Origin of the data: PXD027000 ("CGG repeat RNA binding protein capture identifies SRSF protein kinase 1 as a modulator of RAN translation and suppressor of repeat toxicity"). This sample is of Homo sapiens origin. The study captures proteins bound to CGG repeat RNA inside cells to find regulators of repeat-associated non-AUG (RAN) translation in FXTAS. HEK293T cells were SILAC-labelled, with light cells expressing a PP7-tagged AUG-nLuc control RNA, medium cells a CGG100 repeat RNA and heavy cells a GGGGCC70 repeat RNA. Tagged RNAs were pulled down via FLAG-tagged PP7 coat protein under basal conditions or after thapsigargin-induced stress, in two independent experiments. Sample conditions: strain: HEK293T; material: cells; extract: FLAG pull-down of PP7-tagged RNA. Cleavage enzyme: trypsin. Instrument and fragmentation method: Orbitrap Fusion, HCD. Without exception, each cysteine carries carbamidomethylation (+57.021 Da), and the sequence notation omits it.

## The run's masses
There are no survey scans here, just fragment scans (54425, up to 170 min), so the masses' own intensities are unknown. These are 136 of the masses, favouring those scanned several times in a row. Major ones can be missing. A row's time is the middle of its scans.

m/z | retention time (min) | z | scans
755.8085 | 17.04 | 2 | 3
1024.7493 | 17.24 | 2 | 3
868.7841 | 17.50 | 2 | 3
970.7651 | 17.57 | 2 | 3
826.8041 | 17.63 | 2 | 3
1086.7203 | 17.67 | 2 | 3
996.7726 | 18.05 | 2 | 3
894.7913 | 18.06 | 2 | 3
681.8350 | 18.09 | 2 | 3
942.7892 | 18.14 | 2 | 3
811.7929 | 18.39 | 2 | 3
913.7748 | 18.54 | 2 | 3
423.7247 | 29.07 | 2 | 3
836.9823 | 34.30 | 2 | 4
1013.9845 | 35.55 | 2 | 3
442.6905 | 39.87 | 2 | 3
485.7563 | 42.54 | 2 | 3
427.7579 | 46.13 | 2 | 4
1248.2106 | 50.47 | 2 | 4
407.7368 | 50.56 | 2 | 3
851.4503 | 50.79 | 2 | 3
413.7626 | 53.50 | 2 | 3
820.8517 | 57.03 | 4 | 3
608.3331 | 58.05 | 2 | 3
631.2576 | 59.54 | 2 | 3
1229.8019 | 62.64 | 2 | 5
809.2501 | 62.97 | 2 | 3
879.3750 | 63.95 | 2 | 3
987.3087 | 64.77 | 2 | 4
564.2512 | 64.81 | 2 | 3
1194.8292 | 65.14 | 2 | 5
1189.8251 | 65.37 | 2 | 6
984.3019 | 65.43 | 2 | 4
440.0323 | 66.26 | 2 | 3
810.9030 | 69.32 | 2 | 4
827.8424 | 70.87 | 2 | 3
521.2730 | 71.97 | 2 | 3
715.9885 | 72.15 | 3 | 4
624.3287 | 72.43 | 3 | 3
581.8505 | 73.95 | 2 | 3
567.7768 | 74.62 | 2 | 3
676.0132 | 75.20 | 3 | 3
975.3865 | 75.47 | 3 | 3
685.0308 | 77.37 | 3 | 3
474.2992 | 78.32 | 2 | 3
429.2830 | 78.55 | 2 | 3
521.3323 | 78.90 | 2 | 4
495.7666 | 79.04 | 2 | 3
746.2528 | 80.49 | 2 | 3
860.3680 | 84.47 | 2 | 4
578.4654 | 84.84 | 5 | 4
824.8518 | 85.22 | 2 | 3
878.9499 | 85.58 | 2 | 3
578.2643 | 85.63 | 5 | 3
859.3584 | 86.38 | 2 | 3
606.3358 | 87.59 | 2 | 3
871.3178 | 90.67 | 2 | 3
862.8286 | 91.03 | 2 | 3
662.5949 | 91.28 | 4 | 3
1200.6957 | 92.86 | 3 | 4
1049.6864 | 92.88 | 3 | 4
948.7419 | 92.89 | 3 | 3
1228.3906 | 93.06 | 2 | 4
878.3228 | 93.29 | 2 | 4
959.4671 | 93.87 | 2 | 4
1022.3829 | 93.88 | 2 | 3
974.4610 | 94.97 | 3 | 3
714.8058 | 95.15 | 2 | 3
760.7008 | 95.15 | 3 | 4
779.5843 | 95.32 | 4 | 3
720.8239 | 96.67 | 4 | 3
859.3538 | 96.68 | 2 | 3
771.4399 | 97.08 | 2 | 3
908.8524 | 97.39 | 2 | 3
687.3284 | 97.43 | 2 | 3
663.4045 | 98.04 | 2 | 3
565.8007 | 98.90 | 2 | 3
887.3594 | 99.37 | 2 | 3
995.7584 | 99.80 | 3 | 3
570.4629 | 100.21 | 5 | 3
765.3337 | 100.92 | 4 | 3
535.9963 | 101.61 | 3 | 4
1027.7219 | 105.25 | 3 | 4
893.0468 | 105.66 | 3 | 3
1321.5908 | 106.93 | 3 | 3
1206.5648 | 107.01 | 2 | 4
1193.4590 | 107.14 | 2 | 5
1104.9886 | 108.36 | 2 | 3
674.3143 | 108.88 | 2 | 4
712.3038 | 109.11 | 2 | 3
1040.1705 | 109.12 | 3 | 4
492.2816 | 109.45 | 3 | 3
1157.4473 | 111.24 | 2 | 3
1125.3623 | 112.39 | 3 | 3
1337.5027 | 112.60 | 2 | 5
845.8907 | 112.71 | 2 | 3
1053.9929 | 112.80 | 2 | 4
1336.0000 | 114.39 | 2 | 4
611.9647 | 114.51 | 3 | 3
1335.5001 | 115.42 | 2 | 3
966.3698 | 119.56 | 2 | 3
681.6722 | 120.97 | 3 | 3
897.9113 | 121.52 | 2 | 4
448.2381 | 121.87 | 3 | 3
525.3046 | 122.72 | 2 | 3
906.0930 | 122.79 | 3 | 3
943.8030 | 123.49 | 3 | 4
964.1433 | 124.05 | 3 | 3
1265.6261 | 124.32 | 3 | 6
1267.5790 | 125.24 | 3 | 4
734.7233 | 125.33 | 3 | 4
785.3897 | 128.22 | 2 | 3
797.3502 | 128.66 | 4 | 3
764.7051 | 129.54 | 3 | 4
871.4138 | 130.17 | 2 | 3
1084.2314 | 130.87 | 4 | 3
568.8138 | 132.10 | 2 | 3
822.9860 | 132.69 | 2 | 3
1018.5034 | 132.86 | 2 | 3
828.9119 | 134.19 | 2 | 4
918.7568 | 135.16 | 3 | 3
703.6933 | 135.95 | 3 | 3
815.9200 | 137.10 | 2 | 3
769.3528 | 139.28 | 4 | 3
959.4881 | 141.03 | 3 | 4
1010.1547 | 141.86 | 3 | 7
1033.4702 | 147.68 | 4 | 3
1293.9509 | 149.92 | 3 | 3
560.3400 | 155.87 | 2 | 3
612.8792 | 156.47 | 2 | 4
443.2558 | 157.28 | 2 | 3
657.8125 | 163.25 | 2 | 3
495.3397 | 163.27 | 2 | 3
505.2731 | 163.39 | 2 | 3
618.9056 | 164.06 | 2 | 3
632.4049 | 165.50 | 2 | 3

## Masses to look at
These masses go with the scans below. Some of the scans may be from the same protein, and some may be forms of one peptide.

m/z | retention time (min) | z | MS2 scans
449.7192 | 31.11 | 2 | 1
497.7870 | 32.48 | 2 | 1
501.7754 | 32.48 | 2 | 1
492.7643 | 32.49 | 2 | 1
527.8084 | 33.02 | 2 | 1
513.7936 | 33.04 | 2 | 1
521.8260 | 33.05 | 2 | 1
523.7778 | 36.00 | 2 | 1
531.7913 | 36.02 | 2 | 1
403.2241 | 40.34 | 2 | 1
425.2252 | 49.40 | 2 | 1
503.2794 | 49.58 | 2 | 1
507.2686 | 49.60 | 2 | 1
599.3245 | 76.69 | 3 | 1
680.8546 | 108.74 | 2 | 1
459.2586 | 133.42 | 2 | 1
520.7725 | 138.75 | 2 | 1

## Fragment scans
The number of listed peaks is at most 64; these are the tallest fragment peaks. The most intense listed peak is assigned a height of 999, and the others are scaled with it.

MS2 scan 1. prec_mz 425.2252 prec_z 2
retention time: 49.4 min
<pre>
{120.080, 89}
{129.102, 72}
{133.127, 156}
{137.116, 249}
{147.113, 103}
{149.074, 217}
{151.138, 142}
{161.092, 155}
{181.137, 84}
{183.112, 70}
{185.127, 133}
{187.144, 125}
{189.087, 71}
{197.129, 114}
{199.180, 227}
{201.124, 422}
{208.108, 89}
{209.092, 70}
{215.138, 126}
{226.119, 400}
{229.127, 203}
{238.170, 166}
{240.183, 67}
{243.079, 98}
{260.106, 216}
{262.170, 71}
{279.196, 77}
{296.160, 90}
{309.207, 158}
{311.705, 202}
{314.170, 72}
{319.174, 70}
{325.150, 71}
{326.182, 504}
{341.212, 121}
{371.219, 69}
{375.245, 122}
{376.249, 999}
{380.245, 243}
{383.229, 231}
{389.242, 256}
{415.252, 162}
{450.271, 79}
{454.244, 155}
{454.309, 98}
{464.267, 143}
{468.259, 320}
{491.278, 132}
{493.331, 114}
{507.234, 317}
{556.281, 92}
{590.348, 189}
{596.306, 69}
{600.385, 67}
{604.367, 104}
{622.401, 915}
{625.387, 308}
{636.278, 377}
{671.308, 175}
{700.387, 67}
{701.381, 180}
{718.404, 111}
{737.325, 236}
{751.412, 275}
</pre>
Peptide matches:
  MQVDPQK(+4): high
Ions assigned:
  376.25 y3
  260.11 b2
  590.35 y5
  701.38 y6-NH3
  133.13 y1-H2O
  151.14 y1
  491.28 y4
  718.40 y6
  243.08 b2-NH3
  279.20 y2
  262.17 y2-NH3
  700.39 y6-H2O

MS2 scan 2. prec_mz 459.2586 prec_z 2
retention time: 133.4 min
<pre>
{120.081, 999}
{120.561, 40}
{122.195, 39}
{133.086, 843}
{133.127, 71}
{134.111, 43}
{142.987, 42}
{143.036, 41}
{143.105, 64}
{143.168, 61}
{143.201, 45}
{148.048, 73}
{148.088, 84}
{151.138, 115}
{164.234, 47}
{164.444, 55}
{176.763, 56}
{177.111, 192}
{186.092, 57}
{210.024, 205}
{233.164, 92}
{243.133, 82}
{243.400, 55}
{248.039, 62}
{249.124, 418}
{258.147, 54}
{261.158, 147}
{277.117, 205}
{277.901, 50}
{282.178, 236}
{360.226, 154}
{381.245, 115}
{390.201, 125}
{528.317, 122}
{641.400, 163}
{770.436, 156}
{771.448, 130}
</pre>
Peptide matches:
  FELFVMK(+4): high
Ions assigned:
  120.08 Imm-F
  249.12 a2
  282.18 y2
  277.12 b2
  641.40 y5
  770.44 y6
  360.23 internal LFV
  261.16 internal LF
  390.20 b3
  528.32 y4
  151.14 y1
  381.25 y3
  233.16 internal LF-CO
  243.13 internal EL
  133.13 y1-H2O
  134.11 y1-NH3

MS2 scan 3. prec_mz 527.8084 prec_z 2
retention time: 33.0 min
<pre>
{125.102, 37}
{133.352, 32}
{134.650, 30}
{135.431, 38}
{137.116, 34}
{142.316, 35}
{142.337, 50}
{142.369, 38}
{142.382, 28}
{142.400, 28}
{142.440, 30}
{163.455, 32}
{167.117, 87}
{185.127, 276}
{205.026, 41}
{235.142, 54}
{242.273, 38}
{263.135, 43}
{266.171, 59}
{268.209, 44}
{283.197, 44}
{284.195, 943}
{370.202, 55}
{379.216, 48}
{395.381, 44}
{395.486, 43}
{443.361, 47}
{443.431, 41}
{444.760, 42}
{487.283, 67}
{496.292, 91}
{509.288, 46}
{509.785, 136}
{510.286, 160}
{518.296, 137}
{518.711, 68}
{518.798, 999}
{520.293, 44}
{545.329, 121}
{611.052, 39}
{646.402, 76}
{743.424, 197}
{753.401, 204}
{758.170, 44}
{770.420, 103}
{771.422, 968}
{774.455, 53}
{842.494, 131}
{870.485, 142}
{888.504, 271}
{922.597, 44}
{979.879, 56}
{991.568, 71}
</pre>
Peptide matches:
  R(+10)NQK(+8)PEVR(+10): high
Ions assigned:
  518.80 precursor-H2O++
  771.42 b6
  284.20 y2
  185.13 y1
  888.50 y7
  753.40 b6-H2O
  743.42 a6
  510.29 y4
  870.49 b7
  842.49 a7
  545.33 b4
  167.12 y1-H2O
  646.40 y5
  774.46 y6
  379.22 y6-NH3++
  444.76 y7++

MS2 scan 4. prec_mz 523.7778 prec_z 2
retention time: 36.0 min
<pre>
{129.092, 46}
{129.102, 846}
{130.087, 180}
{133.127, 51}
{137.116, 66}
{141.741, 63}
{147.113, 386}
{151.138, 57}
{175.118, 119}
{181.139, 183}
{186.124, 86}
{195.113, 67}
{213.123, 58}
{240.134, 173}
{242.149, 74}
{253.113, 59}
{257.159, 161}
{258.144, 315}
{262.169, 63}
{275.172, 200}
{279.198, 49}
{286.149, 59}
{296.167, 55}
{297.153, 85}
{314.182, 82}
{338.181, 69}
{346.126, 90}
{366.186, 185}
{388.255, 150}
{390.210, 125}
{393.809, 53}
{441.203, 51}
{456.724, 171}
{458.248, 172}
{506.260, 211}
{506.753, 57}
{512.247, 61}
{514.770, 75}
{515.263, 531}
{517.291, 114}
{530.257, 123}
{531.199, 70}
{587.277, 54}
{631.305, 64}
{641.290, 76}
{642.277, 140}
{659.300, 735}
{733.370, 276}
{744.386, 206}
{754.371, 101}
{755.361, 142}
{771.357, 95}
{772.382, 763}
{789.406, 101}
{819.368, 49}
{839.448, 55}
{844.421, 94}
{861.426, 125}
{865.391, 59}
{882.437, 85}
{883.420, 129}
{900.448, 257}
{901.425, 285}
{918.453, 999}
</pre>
Peptide matches:
  KGQSEEIQK: high
Ions assigned:
  918.45 y8
  129.10 y1-H2O
  772.38 b7
  659.30 b6
  515.26 precursor-NH3++
  147.11 y1
  258.14 y2-NH3
  901.43 y8-NH3
  733.37 y6
  900.45 b8
  744.39 a7
  275.17 y2
  130.09 y1-NH3
  257.16 y2-H2O
  388.26 y3
  755.36 b7-NH3
  642.28 b6-NH3
  883.42 b8-NH3
  861.43 y7
  530.26 b5
  517.29 y4
  754.37 b7-H2O
  346.13 internal SEE
  186.12 b2
  882.44 b8-H2O
  297.15 b3-NH3
  314.18 b3
  641.29 b6-H2O
  514.77 precursor-H2O++
  242.15 internal IQ
  631.31 a6
  512.25 b5-H2O

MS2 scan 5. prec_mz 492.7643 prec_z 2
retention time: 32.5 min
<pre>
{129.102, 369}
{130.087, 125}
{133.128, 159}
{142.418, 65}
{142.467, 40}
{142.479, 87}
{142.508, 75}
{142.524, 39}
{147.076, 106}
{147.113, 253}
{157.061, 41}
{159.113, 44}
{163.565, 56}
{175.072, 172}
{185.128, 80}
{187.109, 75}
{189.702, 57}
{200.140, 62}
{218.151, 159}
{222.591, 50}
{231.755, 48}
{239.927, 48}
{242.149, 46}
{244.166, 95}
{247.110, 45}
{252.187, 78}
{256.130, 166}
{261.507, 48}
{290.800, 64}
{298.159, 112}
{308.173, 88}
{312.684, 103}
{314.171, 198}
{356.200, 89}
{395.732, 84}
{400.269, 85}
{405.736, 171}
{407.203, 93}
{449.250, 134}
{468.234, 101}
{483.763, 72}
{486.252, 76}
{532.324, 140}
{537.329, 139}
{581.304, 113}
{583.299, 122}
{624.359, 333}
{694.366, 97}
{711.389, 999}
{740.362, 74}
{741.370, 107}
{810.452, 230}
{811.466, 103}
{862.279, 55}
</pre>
Peptide matches:
  SSVSSHRPK: high
Ions assigned:
  711.39 y6
  129.10 y1-H2O
  624.36 y5
  147.11 y1
  810.45 y7
  175.07 b2
  405.74 y7++
  256.13 b3-H2O
  537.33 y4
  449.25 y8++
  130.09 y1-NH3
  741.37 b7
  147.08 a2
  312.68 y5++
  468.23 internal SSHR
  694.37 y6-NH3
  244.17 y2
  356.20 y6++
  400.27 y3
  187.11 internal SV
  483.76 precursor-H2O++
  159.11 internal SV-CO
  157.06 b2-H2O

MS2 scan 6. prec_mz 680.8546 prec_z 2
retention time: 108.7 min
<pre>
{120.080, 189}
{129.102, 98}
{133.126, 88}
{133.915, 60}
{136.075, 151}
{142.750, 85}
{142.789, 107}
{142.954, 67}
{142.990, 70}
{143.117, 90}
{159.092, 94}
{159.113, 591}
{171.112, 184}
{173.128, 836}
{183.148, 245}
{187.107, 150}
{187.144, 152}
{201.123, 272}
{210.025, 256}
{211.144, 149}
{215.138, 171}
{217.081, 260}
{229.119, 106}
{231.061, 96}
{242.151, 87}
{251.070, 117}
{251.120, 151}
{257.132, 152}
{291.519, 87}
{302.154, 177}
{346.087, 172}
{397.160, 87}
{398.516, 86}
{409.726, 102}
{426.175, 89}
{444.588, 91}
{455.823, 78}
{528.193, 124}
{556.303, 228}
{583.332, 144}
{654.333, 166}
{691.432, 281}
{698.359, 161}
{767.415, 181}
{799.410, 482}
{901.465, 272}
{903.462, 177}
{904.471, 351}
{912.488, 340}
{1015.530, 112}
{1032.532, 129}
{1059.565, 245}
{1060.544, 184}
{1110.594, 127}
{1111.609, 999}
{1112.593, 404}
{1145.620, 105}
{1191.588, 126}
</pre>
Peptide matches:
  VAMFLTDSNNIK(+8): high
Ions assigned:
  799.41 y7
  912.49 y8
  1059.57 y9
  120.08 Imm-F
  171.11 b2
  302.15 b3
  698.36 y6
  583.33 y5
  143.12 a2

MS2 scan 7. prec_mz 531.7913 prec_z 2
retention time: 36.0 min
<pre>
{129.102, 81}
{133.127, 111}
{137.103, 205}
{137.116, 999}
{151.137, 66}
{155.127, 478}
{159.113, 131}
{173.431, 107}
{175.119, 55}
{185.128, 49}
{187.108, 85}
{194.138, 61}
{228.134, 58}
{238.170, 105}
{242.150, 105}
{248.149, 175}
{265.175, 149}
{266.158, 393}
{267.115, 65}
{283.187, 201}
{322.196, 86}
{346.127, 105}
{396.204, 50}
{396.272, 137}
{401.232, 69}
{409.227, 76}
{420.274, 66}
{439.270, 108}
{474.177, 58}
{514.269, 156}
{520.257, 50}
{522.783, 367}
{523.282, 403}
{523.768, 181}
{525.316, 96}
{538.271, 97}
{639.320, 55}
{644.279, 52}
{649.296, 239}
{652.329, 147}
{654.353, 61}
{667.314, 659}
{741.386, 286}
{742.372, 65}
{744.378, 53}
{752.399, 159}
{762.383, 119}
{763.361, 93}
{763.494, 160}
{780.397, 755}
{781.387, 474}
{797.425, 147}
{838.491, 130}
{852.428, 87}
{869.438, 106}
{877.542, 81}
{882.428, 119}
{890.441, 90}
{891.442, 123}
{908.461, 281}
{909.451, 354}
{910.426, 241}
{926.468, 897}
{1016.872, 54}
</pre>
Peptide matches:
  K(+8)GQSEEIQK(+8): high
Ions assigned:
  137.12 y1-H2O
  926.47 y8
  780.40 b7
  667.31 b6
  155.13 y1
  523.28 precursor-NH3++
  266.16 y2-NH3
  522.78 precursor-H2O++
  909.45 y8-NH3
  741.39 y6
  908.46 b8
  649.30 b6-H2O
  283.19 y2
  752.40 a7
  265.18 y2-H2O
  396.27 y3
  891.44 b8-NH3
  762.38 b7-H2O
  869.44 y7
  242.15 internal IQ
  346.13 internal SEE
  538.27 b5
  525.32 y4
  763.36 b7-NH3
  890.44 b8-H2O
  852.43 y7-NH3
  322.20 b3
  409.23 b4
  654.35 y5
  194.14 b2
  639.32 a6
  520.26 b5-H2O

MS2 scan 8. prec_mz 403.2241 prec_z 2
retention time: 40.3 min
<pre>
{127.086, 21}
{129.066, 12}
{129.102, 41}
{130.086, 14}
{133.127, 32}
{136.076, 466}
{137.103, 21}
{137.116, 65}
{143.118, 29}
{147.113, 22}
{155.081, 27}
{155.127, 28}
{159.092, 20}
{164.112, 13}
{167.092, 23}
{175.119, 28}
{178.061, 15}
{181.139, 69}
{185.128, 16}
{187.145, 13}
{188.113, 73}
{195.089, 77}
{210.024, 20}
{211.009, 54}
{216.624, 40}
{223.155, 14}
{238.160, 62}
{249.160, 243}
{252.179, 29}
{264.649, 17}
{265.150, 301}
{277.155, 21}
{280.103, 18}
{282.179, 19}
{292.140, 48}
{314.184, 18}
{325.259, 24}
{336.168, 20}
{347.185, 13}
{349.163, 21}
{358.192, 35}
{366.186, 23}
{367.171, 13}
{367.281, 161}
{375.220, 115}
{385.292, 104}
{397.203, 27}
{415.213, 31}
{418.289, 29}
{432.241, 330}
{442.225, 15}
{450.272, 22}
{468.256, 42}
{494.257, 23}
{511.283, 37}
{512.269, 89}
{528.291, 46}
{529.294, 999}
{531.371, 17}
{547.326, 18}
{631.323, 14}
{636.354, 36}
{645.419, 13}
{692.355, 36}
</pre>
Peptide matches:
  IYPGHGR(+6): high
Ions assigned:
  529.29 y5
  136.08 Imm-Y
  432.24 y4
  265.15 y5++
  249.16 a2
  375.22 y3
  512.27 y5-NH3
  195.09 internal GH
  181.14 y1
  238.16 y2
  292.14 internal PGH
  216.62 y4++
  692.36 y6
  358.19 y3-NH3
  415.21 y4-NH3
  155.08 internal PG
  167.09 internal GH-CO
  277.16 b2
  349.16 internal PGHG
  127.09 internal PG-CO
  164.11 y1-NH3

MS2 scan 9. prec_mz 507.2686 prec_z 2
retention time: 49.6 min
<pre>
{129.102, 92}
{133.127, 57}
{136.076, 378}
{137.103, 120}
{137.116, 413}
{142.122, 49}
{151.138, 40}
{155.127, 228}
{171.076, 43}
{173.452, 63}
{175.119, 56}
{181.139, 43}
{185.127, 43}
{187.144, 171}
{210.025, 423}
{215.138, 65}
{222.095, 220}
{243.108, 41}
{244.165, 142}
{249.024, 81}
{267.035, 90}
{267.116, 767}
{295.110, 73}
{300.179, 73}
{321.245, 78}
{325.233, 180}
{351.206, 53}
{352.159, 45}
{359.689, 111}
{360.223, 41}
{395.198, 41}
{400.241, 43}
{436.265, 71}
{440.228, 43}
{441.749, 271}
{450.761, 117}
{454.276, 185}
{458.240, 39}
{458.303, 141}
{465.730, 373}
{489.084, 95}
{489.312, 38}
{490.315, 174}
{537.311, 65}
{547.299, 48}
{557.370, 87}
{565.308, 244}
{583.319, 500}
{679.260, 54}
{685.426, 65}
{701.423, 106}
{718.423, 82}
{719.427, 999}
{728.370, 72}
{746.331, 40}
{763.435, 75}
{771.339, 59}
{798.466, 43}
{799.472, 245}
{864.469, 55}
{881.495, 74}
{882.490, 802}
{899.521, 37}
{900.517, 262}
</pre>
Peptide matches:
  MYK(+8)EEGLK(+8): high
Ions assigned:
  719.43 y6
  882.49 y7
  267.12 a2
  583.32 y5
  137.12 y1-H2O
  136.08 Imm-Y
  441.75 y7++
  565.31 y5-H2O
  155.13 y1
  454.28 y4
  325.23 y3
  701.42 y6-H2O
  295.11 b2
  300.18 internal YK(+8)
  436.27 y4-H2O
  746.33 b6

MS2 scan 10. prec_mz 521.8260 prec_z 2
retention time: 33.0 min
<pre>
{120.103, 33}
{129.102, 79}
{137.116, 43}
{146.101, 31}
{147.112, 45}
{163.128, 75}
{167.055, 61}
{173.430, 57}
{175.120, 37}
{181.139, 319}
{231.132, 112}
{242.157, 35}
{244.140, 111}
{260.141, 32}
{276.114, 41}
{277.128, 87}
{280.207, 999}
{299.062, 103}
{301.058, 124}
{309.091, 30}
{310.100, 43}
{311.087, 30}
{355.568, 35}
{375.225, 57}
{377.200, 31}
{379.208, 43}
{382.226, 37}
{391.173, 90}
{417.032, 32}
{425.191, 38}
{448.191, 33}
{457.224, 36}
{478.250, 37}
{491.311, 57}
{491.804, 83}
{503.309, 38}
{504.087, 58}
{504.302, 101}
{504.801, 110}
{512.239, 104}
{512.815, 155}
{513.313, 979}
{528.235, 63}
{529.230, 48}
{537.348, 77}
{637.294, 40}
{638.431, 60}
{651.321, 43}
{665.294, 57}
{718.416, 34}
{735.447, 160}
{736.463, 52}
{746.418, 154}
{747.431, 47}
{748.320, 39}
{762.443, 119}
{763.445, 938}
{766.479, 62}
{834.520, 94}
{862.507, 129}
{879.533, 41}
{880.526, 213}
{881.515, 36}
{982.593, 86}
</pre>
Peptide matches:
  R(+6)NQK(+4)PEVR(+6): high
Ions assigned:
  280.21 y2
  513.31 precursor-NH3++
  763.45 b6
  181.14 y1
  880.53 y7
  735.45 a6
  512.82 precursor-H2O++
  746.42 b6-NH3
  862.51 b7
  834.52 a7
  537.35 b4
  163.13 y1-H2O
  766.48 y6
  638.43 y5
  382.23 b6++
  260.14 b2-NH3

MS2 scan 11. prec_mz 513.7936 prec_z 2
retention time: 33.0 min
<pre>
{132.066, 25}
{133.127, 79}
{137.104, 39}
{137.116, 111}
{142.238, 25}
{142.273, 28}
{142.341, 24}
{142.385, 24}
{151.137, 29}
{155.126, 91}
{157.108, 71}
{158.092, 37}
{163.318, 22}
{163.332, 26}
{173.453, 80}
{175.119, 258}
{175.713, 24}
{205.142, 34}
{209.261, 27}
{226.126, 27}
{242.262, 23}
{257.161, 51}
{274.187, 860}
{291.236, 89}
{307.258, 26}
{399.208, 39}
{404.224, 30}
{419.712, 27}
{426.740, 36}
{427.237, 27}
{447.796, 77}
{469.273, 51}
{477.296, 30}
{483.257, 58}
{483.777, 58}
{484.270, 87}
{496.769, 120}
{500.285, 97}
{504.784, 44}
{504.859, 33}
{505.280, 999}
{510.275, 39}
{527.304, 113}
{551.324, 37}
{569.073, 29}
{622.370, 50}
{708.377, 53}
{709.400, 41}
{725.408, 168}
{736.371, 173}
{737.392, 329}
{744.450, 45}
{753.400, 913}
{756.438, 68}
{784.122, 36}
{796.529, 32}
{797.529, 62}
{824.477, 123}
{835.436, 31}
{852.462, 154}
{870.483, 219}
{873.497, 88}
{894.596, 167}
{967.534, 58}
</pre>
Peptide matches:
  RNQKPEVR: high
Ions assigned:
  505.28 precursor-NH3++
  753.40 b6
  274.19 y2
  175.12 y1
  870.48 y7
  736.37 b6-NH3
  725.41 a6
  852.46 b7
  824.48 a7
  527.30 b4
  500.29 y4
  157.11 y1-H2O
  756.44 y6
  483.26 y4-NH3
  257.16 y2-NH3
  504.78 precursor-H2O++
  399.21 b3
  510.28 b4-NH3
  158.09 y1-NH3
  426.74 b7++
  835.44 b7-NH3
  427.24 y7-NH3++

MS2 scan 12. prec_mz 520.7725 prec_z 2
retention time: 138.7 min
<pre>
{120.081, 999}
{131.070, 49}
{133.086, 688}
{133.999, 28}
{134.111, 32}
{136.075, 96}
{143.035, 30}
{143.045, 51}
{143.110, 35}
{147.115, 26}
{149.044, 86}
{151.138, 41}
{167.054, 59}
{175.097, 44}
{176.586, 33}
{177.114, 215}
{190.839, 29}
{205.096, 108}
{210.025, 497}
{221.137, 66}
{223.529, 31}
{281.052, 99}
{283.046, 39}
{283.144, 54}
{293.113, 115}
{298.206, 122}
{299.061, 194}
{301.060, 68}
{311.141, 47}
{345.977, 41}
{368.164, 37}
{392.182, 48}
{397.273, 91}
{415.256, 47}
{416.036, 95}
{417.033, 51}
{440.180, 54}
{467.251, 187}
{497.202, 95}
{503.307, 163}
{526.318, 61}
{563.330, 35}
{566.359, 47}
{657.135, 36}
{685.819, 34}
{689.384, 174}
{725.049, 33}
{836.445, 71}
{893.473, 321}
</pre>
Peptide matches:
  FGFYEVFK(+4): high
Ions assigned:
  120.08 Imm-F
  893.47 y7
  689.38 y5
  298.21 y2
  205.10 b2
  136.08 Imm-Y
  497.20 internal GFYE
  397.27 y3
  836.45 y6
  526.32 y4
  440.18 internal FYE
  392.18 internal YEV
  151.14 y1
  134.11 y1-NH3

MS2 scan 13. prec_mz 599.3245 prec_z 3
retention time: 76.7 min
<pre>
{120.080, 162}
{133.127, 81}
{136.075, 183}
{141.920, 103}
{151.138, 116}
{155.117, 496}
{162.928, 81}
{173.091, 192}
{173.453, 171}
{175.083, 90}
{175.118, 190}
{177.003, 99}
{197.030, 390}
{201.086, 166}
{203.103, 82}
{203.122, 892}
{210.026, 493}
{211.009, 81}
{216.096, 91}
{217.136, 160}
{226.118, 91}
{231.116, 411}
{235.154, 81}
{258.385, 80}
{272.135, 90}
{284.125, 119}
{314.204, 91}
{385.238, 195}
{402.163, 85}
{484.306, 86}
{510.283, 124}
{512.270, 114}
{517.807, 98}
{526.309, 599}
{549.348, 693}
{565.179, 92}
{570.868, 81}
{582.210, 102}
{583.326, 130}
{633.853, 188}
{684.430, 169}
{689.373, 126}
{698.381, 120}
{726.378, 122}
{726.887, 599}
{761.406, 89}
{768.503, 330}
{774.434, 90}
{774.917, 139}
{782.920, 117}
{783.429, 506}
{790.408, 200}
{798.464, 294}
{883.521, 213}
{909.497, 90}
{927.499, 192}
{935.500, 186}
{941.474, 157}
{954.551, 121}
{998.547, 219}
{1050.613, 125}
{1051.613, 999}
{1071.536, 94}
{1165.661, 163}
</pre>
Peptide matches:
  VMLGETNPADSK(+4)PGTIR(+6): high
Ions assigned:
  1051.61 y10
  203.12 a2
  549.35 y5
  526.31 y10++
  726.89 y14++
  783.43 y15++
  231.12 b2
  768.50 y7
  883.52 y8
  633.85 y12++
  1165.66 y11
  774.92 y15-NH3++
  583.33 y11++
  689.37 y13-H2O++
  954.55 y9
  698.38 y13++
  284.13 internal PAD
  517.81 y10-NH3++
  216.10 internal TN
  774.43 y15-H2O++
  402.16 internal GETN

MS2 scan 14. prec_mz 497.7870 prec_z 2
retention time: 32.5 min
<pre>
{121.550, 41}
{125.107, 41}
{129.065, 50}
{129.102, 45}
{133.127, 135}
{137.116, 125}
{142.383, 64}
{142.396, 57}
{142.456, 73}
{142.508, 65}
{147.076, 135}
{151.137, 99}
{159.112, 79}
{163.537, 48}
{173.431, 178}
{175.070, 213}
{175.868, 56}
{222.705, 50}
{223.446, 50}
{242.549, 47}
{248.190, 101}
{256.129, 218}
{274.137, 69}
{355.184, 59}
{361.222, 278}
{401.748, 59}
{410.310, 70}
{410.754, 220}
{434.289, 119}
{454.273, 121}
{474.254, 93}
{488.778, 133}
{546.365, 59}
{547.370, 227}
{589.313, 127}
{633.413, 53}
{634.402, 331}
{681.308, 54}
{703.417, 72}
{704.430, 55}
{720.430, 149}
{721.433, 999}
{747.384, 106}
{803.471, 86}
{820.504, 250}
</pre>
Relative to scan 5, the neutral mass is about 10.05 Da heavier. Shared peaks include scan 5's b2. Moved by the same mass, divided by the ion's charge: that scan's y3 to 410.31, y4 to 547.37, y5 to 634.40, y6 to 721.43, y6++ to 361.22.
Peptide matches:
  SSVSSHR(+6)PK(+4): high
Ions assigned:
  721.43 y6
  634.40 y5
  361.22 y6++
  820.50 y7
  547.37 y4
  410.75 y7++
  256.13 b3-H2O
  175.07 b2
  147.08 a2
  133.13 y1-H2O
  488.78 precursor-H2O++
  454.27 y8++
  747.38 b7
  248.19 y2
  151.14 y1
  474.25 internal SSHR(+6)
  803.47 y7-NH3
  703.42 y6-H2O
  410.31 y3
  274.14 b3
  401.75 y7-H2O++

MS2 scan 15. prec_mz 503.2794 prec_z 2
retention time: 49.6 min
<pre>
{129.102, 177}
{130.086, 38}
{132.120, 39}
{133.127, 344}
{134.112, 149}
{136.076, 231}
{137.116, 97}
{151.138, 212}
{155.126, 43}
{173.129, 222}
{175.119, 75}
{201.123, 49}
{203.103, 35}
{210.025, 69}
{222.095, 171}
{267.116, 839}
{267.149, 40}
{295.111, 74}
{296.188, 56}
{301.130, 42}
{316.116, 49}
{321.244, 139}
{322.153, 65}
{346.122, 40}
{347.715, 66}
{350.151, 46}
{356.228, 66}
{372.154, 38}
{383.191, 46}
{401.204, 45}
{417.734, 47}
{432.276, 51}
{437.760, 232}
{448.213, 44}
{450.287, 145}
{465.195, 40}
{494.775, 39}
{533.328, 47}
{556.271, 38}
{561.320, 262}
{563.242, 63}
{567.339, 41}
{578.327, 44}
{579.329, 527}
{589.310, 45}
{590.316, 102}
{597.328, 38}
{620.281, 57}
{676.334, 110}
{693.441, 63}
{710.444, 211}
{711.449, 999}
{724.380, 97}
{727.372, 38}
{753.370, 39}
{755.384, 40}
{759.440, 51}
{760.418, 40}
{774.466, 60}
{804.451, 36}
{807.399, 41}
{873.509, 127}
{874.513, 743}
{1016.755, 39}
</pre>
Compared with scan 9, this peptide measures about 7.98 Da lighter. Recurring here: that scan's b2. Moved by the same mass, divided by the ion's charge: that scan's y6 to 711.45, y7 to 874.51, y7++ to 437.76.
Peptide matches:
  MYK(+4)EEGLK(+4): high
Ions assigned:
  711.45 y6
  267.12 a2
  874.51 y7
  579.33 y5
  133.13 y1-H2O
  561.32 y5-H2O
  437.76 y7++
  136.08 Imm-Y
  151.14 y1
  134.11 y1-NH3
  450.29 y4
  321.24 y3
  295.11 b2
  356.23 y6++
  347.72 y6-NH3++
  693.44 y6-H2O
  296.19 internal YK(+4)
  432.28 y4-H2O
  316.12 internal EEG
  556.27 b4

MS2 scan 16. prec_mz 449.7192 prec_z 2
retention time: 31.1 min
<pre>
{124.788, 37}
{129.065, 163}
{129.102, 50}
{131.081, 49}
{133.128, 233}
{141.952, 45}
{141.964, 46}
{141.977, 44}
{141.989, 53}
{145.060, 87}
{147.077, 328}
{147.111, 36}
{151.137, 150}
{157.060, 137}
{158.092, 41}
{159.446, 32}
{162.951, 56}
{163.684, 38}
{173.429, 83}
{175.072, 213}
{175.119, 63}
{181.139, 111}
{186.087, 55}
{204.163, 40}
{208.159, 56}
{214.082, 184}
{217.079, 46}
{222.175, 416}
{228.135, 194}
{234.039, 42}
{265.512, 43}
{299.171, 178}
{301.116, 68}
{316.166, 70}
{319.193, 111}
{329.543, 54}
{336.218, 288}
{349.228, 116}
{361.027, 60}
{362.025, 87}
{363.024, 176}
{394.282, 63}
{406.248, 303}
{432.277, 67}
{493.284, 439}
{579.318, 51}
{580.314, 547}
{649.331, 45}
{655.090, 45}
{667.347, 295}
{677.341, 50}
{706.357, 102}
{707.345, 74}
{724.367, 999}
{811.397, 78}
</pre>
Peptide matches:
  SSGSSSGPAR(+6): high
Ions assigned:
  724.37 y8
  580.31 y6
  493.28 y5
  147.08 a2
  406.25 y4
  667.35 y7
  175.07 b2
  214.08 b3-H2O
  157.06 b2-H2O
  349.23 y3
  181.14 y1
  706.36 y8-H2O
  145.06 internal SG
  811.40 y9
  707.35 y8-NH3
  301.12 b4-H2O
  649.33 y7-H2O

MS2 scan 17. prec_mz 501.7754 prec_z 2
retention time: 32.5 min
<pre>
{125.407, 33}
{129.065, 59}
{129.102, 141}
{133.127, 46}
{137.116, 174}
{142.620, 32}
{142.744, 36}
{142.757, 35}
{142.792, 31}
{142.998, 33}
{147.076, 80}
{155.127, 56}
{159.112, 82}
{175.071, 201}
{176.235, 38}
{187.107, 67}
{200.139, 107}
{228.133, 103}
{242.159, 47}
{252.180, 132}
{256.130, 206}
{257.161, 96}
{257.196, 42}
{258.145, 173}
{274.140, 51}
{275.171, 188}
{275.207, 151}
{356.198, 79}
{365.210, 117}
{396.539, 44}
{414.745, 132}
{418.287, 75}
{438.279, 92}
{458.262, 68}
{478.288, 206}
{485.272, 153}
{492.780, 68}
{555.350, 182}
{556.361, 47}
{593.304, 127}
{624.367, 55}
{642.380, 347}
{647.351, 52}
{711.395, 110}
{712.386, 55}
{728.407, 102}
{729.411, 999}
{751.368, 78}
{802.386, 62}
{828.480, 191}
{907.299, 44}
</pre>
Against scan 5, the neutral mass is about 18.02 Da heavier. Shared peaks include scan 5's b2. Moved by the same mass, divided by the ion's charge: that scan's y3 to 418.29, y4 to 555.35, y5 to 642.38, y6 to 729.41, y6++ to 365.21.
Peptide matches:
  SSVSSHR(+10)PK(+8): high
Ions assigned:
  729.41 y6
  642.38 y5
  256.13 b3-H2O
  175.07 b2
  828.48 y7
  555.35 y4
  137.12 y1-H2O
  414.75 y7++
  252.18 y2
  365.21 y6++
  711.40 y6-H2O
  159.11 internal SV-CO
  147.08 a2
  751.37 b7
  418.29 y3
  458.26 y8++
  187.11 internal SV
  155.13 y1
  624.37 y5-H2O
  712.39 y6-NH3
  274.14 b3

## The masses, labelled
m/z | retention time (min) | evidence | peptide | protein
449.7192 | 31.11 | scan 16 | SSGSSSGPAR(+6) | ZNF318
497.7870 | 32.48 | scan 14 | SSVSSHR(+6)PK(+4) | ZNF318
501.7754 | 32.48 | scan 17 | SSVSSHR(+10)PK(+8) | ZNF318
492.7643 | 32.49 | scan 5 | SSVSSHRPK | ZNF318
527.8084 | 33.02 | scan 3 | R(+10)NQK(+8)PEVR(+10) | RPL24
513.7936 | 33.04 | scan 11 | RNQKPEVR | RPL24
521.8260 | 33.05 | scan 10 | R(+6)NQK(+4)PEVR(+6) | RPL24
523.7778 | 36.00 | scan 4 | KGQSEEIQK | RPL24
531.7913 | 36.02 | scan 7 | K(+8)GQSEEIQK(+8) | RPL24
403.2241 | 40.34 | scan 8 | IYPGHGR(+6) | RPL24
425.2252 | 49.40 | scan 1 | MQVDPQK(+4) | SLC25A3
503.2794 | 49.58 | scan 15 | MYK(+4)EEGLK(+4) | SLC25A3
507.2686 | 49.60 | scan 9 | MYK(+8)EEGLK(+8) | SLC25A3
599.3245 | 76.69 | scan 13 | VMLGETNPADSK(+4)PGTIR(+6) | NME1 (or a close relative)
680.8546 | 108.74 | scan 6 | VAMFLTDSNNIK(+8) | KARS1
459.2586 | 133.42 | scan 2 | FELFVMK(+4) | KARS1
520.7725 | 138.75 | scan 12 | FGFYEVFK(+4) | SLC25A3

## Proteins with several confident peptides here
- Scans 1, 9, 12 and 15: 3 peptides of Solute carrier family 25 member 3 (SLC25A3, Q00325). These scans cover residues 93-99, 138-145 and 207-214 of its 362 residues.
- Scans 2 and 6: 2 peptides of Lysine--tRNA ligase (KARS1, Q15046). These scans cover residues 486-492 and 554-565 of its 597 residues.
- Scans 3, 4, 7, 8, 10 and 11: 3 peptides of Large ribosomal subunit protein eL24 (RPL24, P83731). These scans cover residues 13-19, 61-69 and 94-101 of its 157 residues.
- Scans 5, 14, 16 and 17: 2 peptides of Zinc finger protein 318 (ZNF318, Q5VUA4). These scans cover residues 8-16 and 28-37 of its 2279 residues.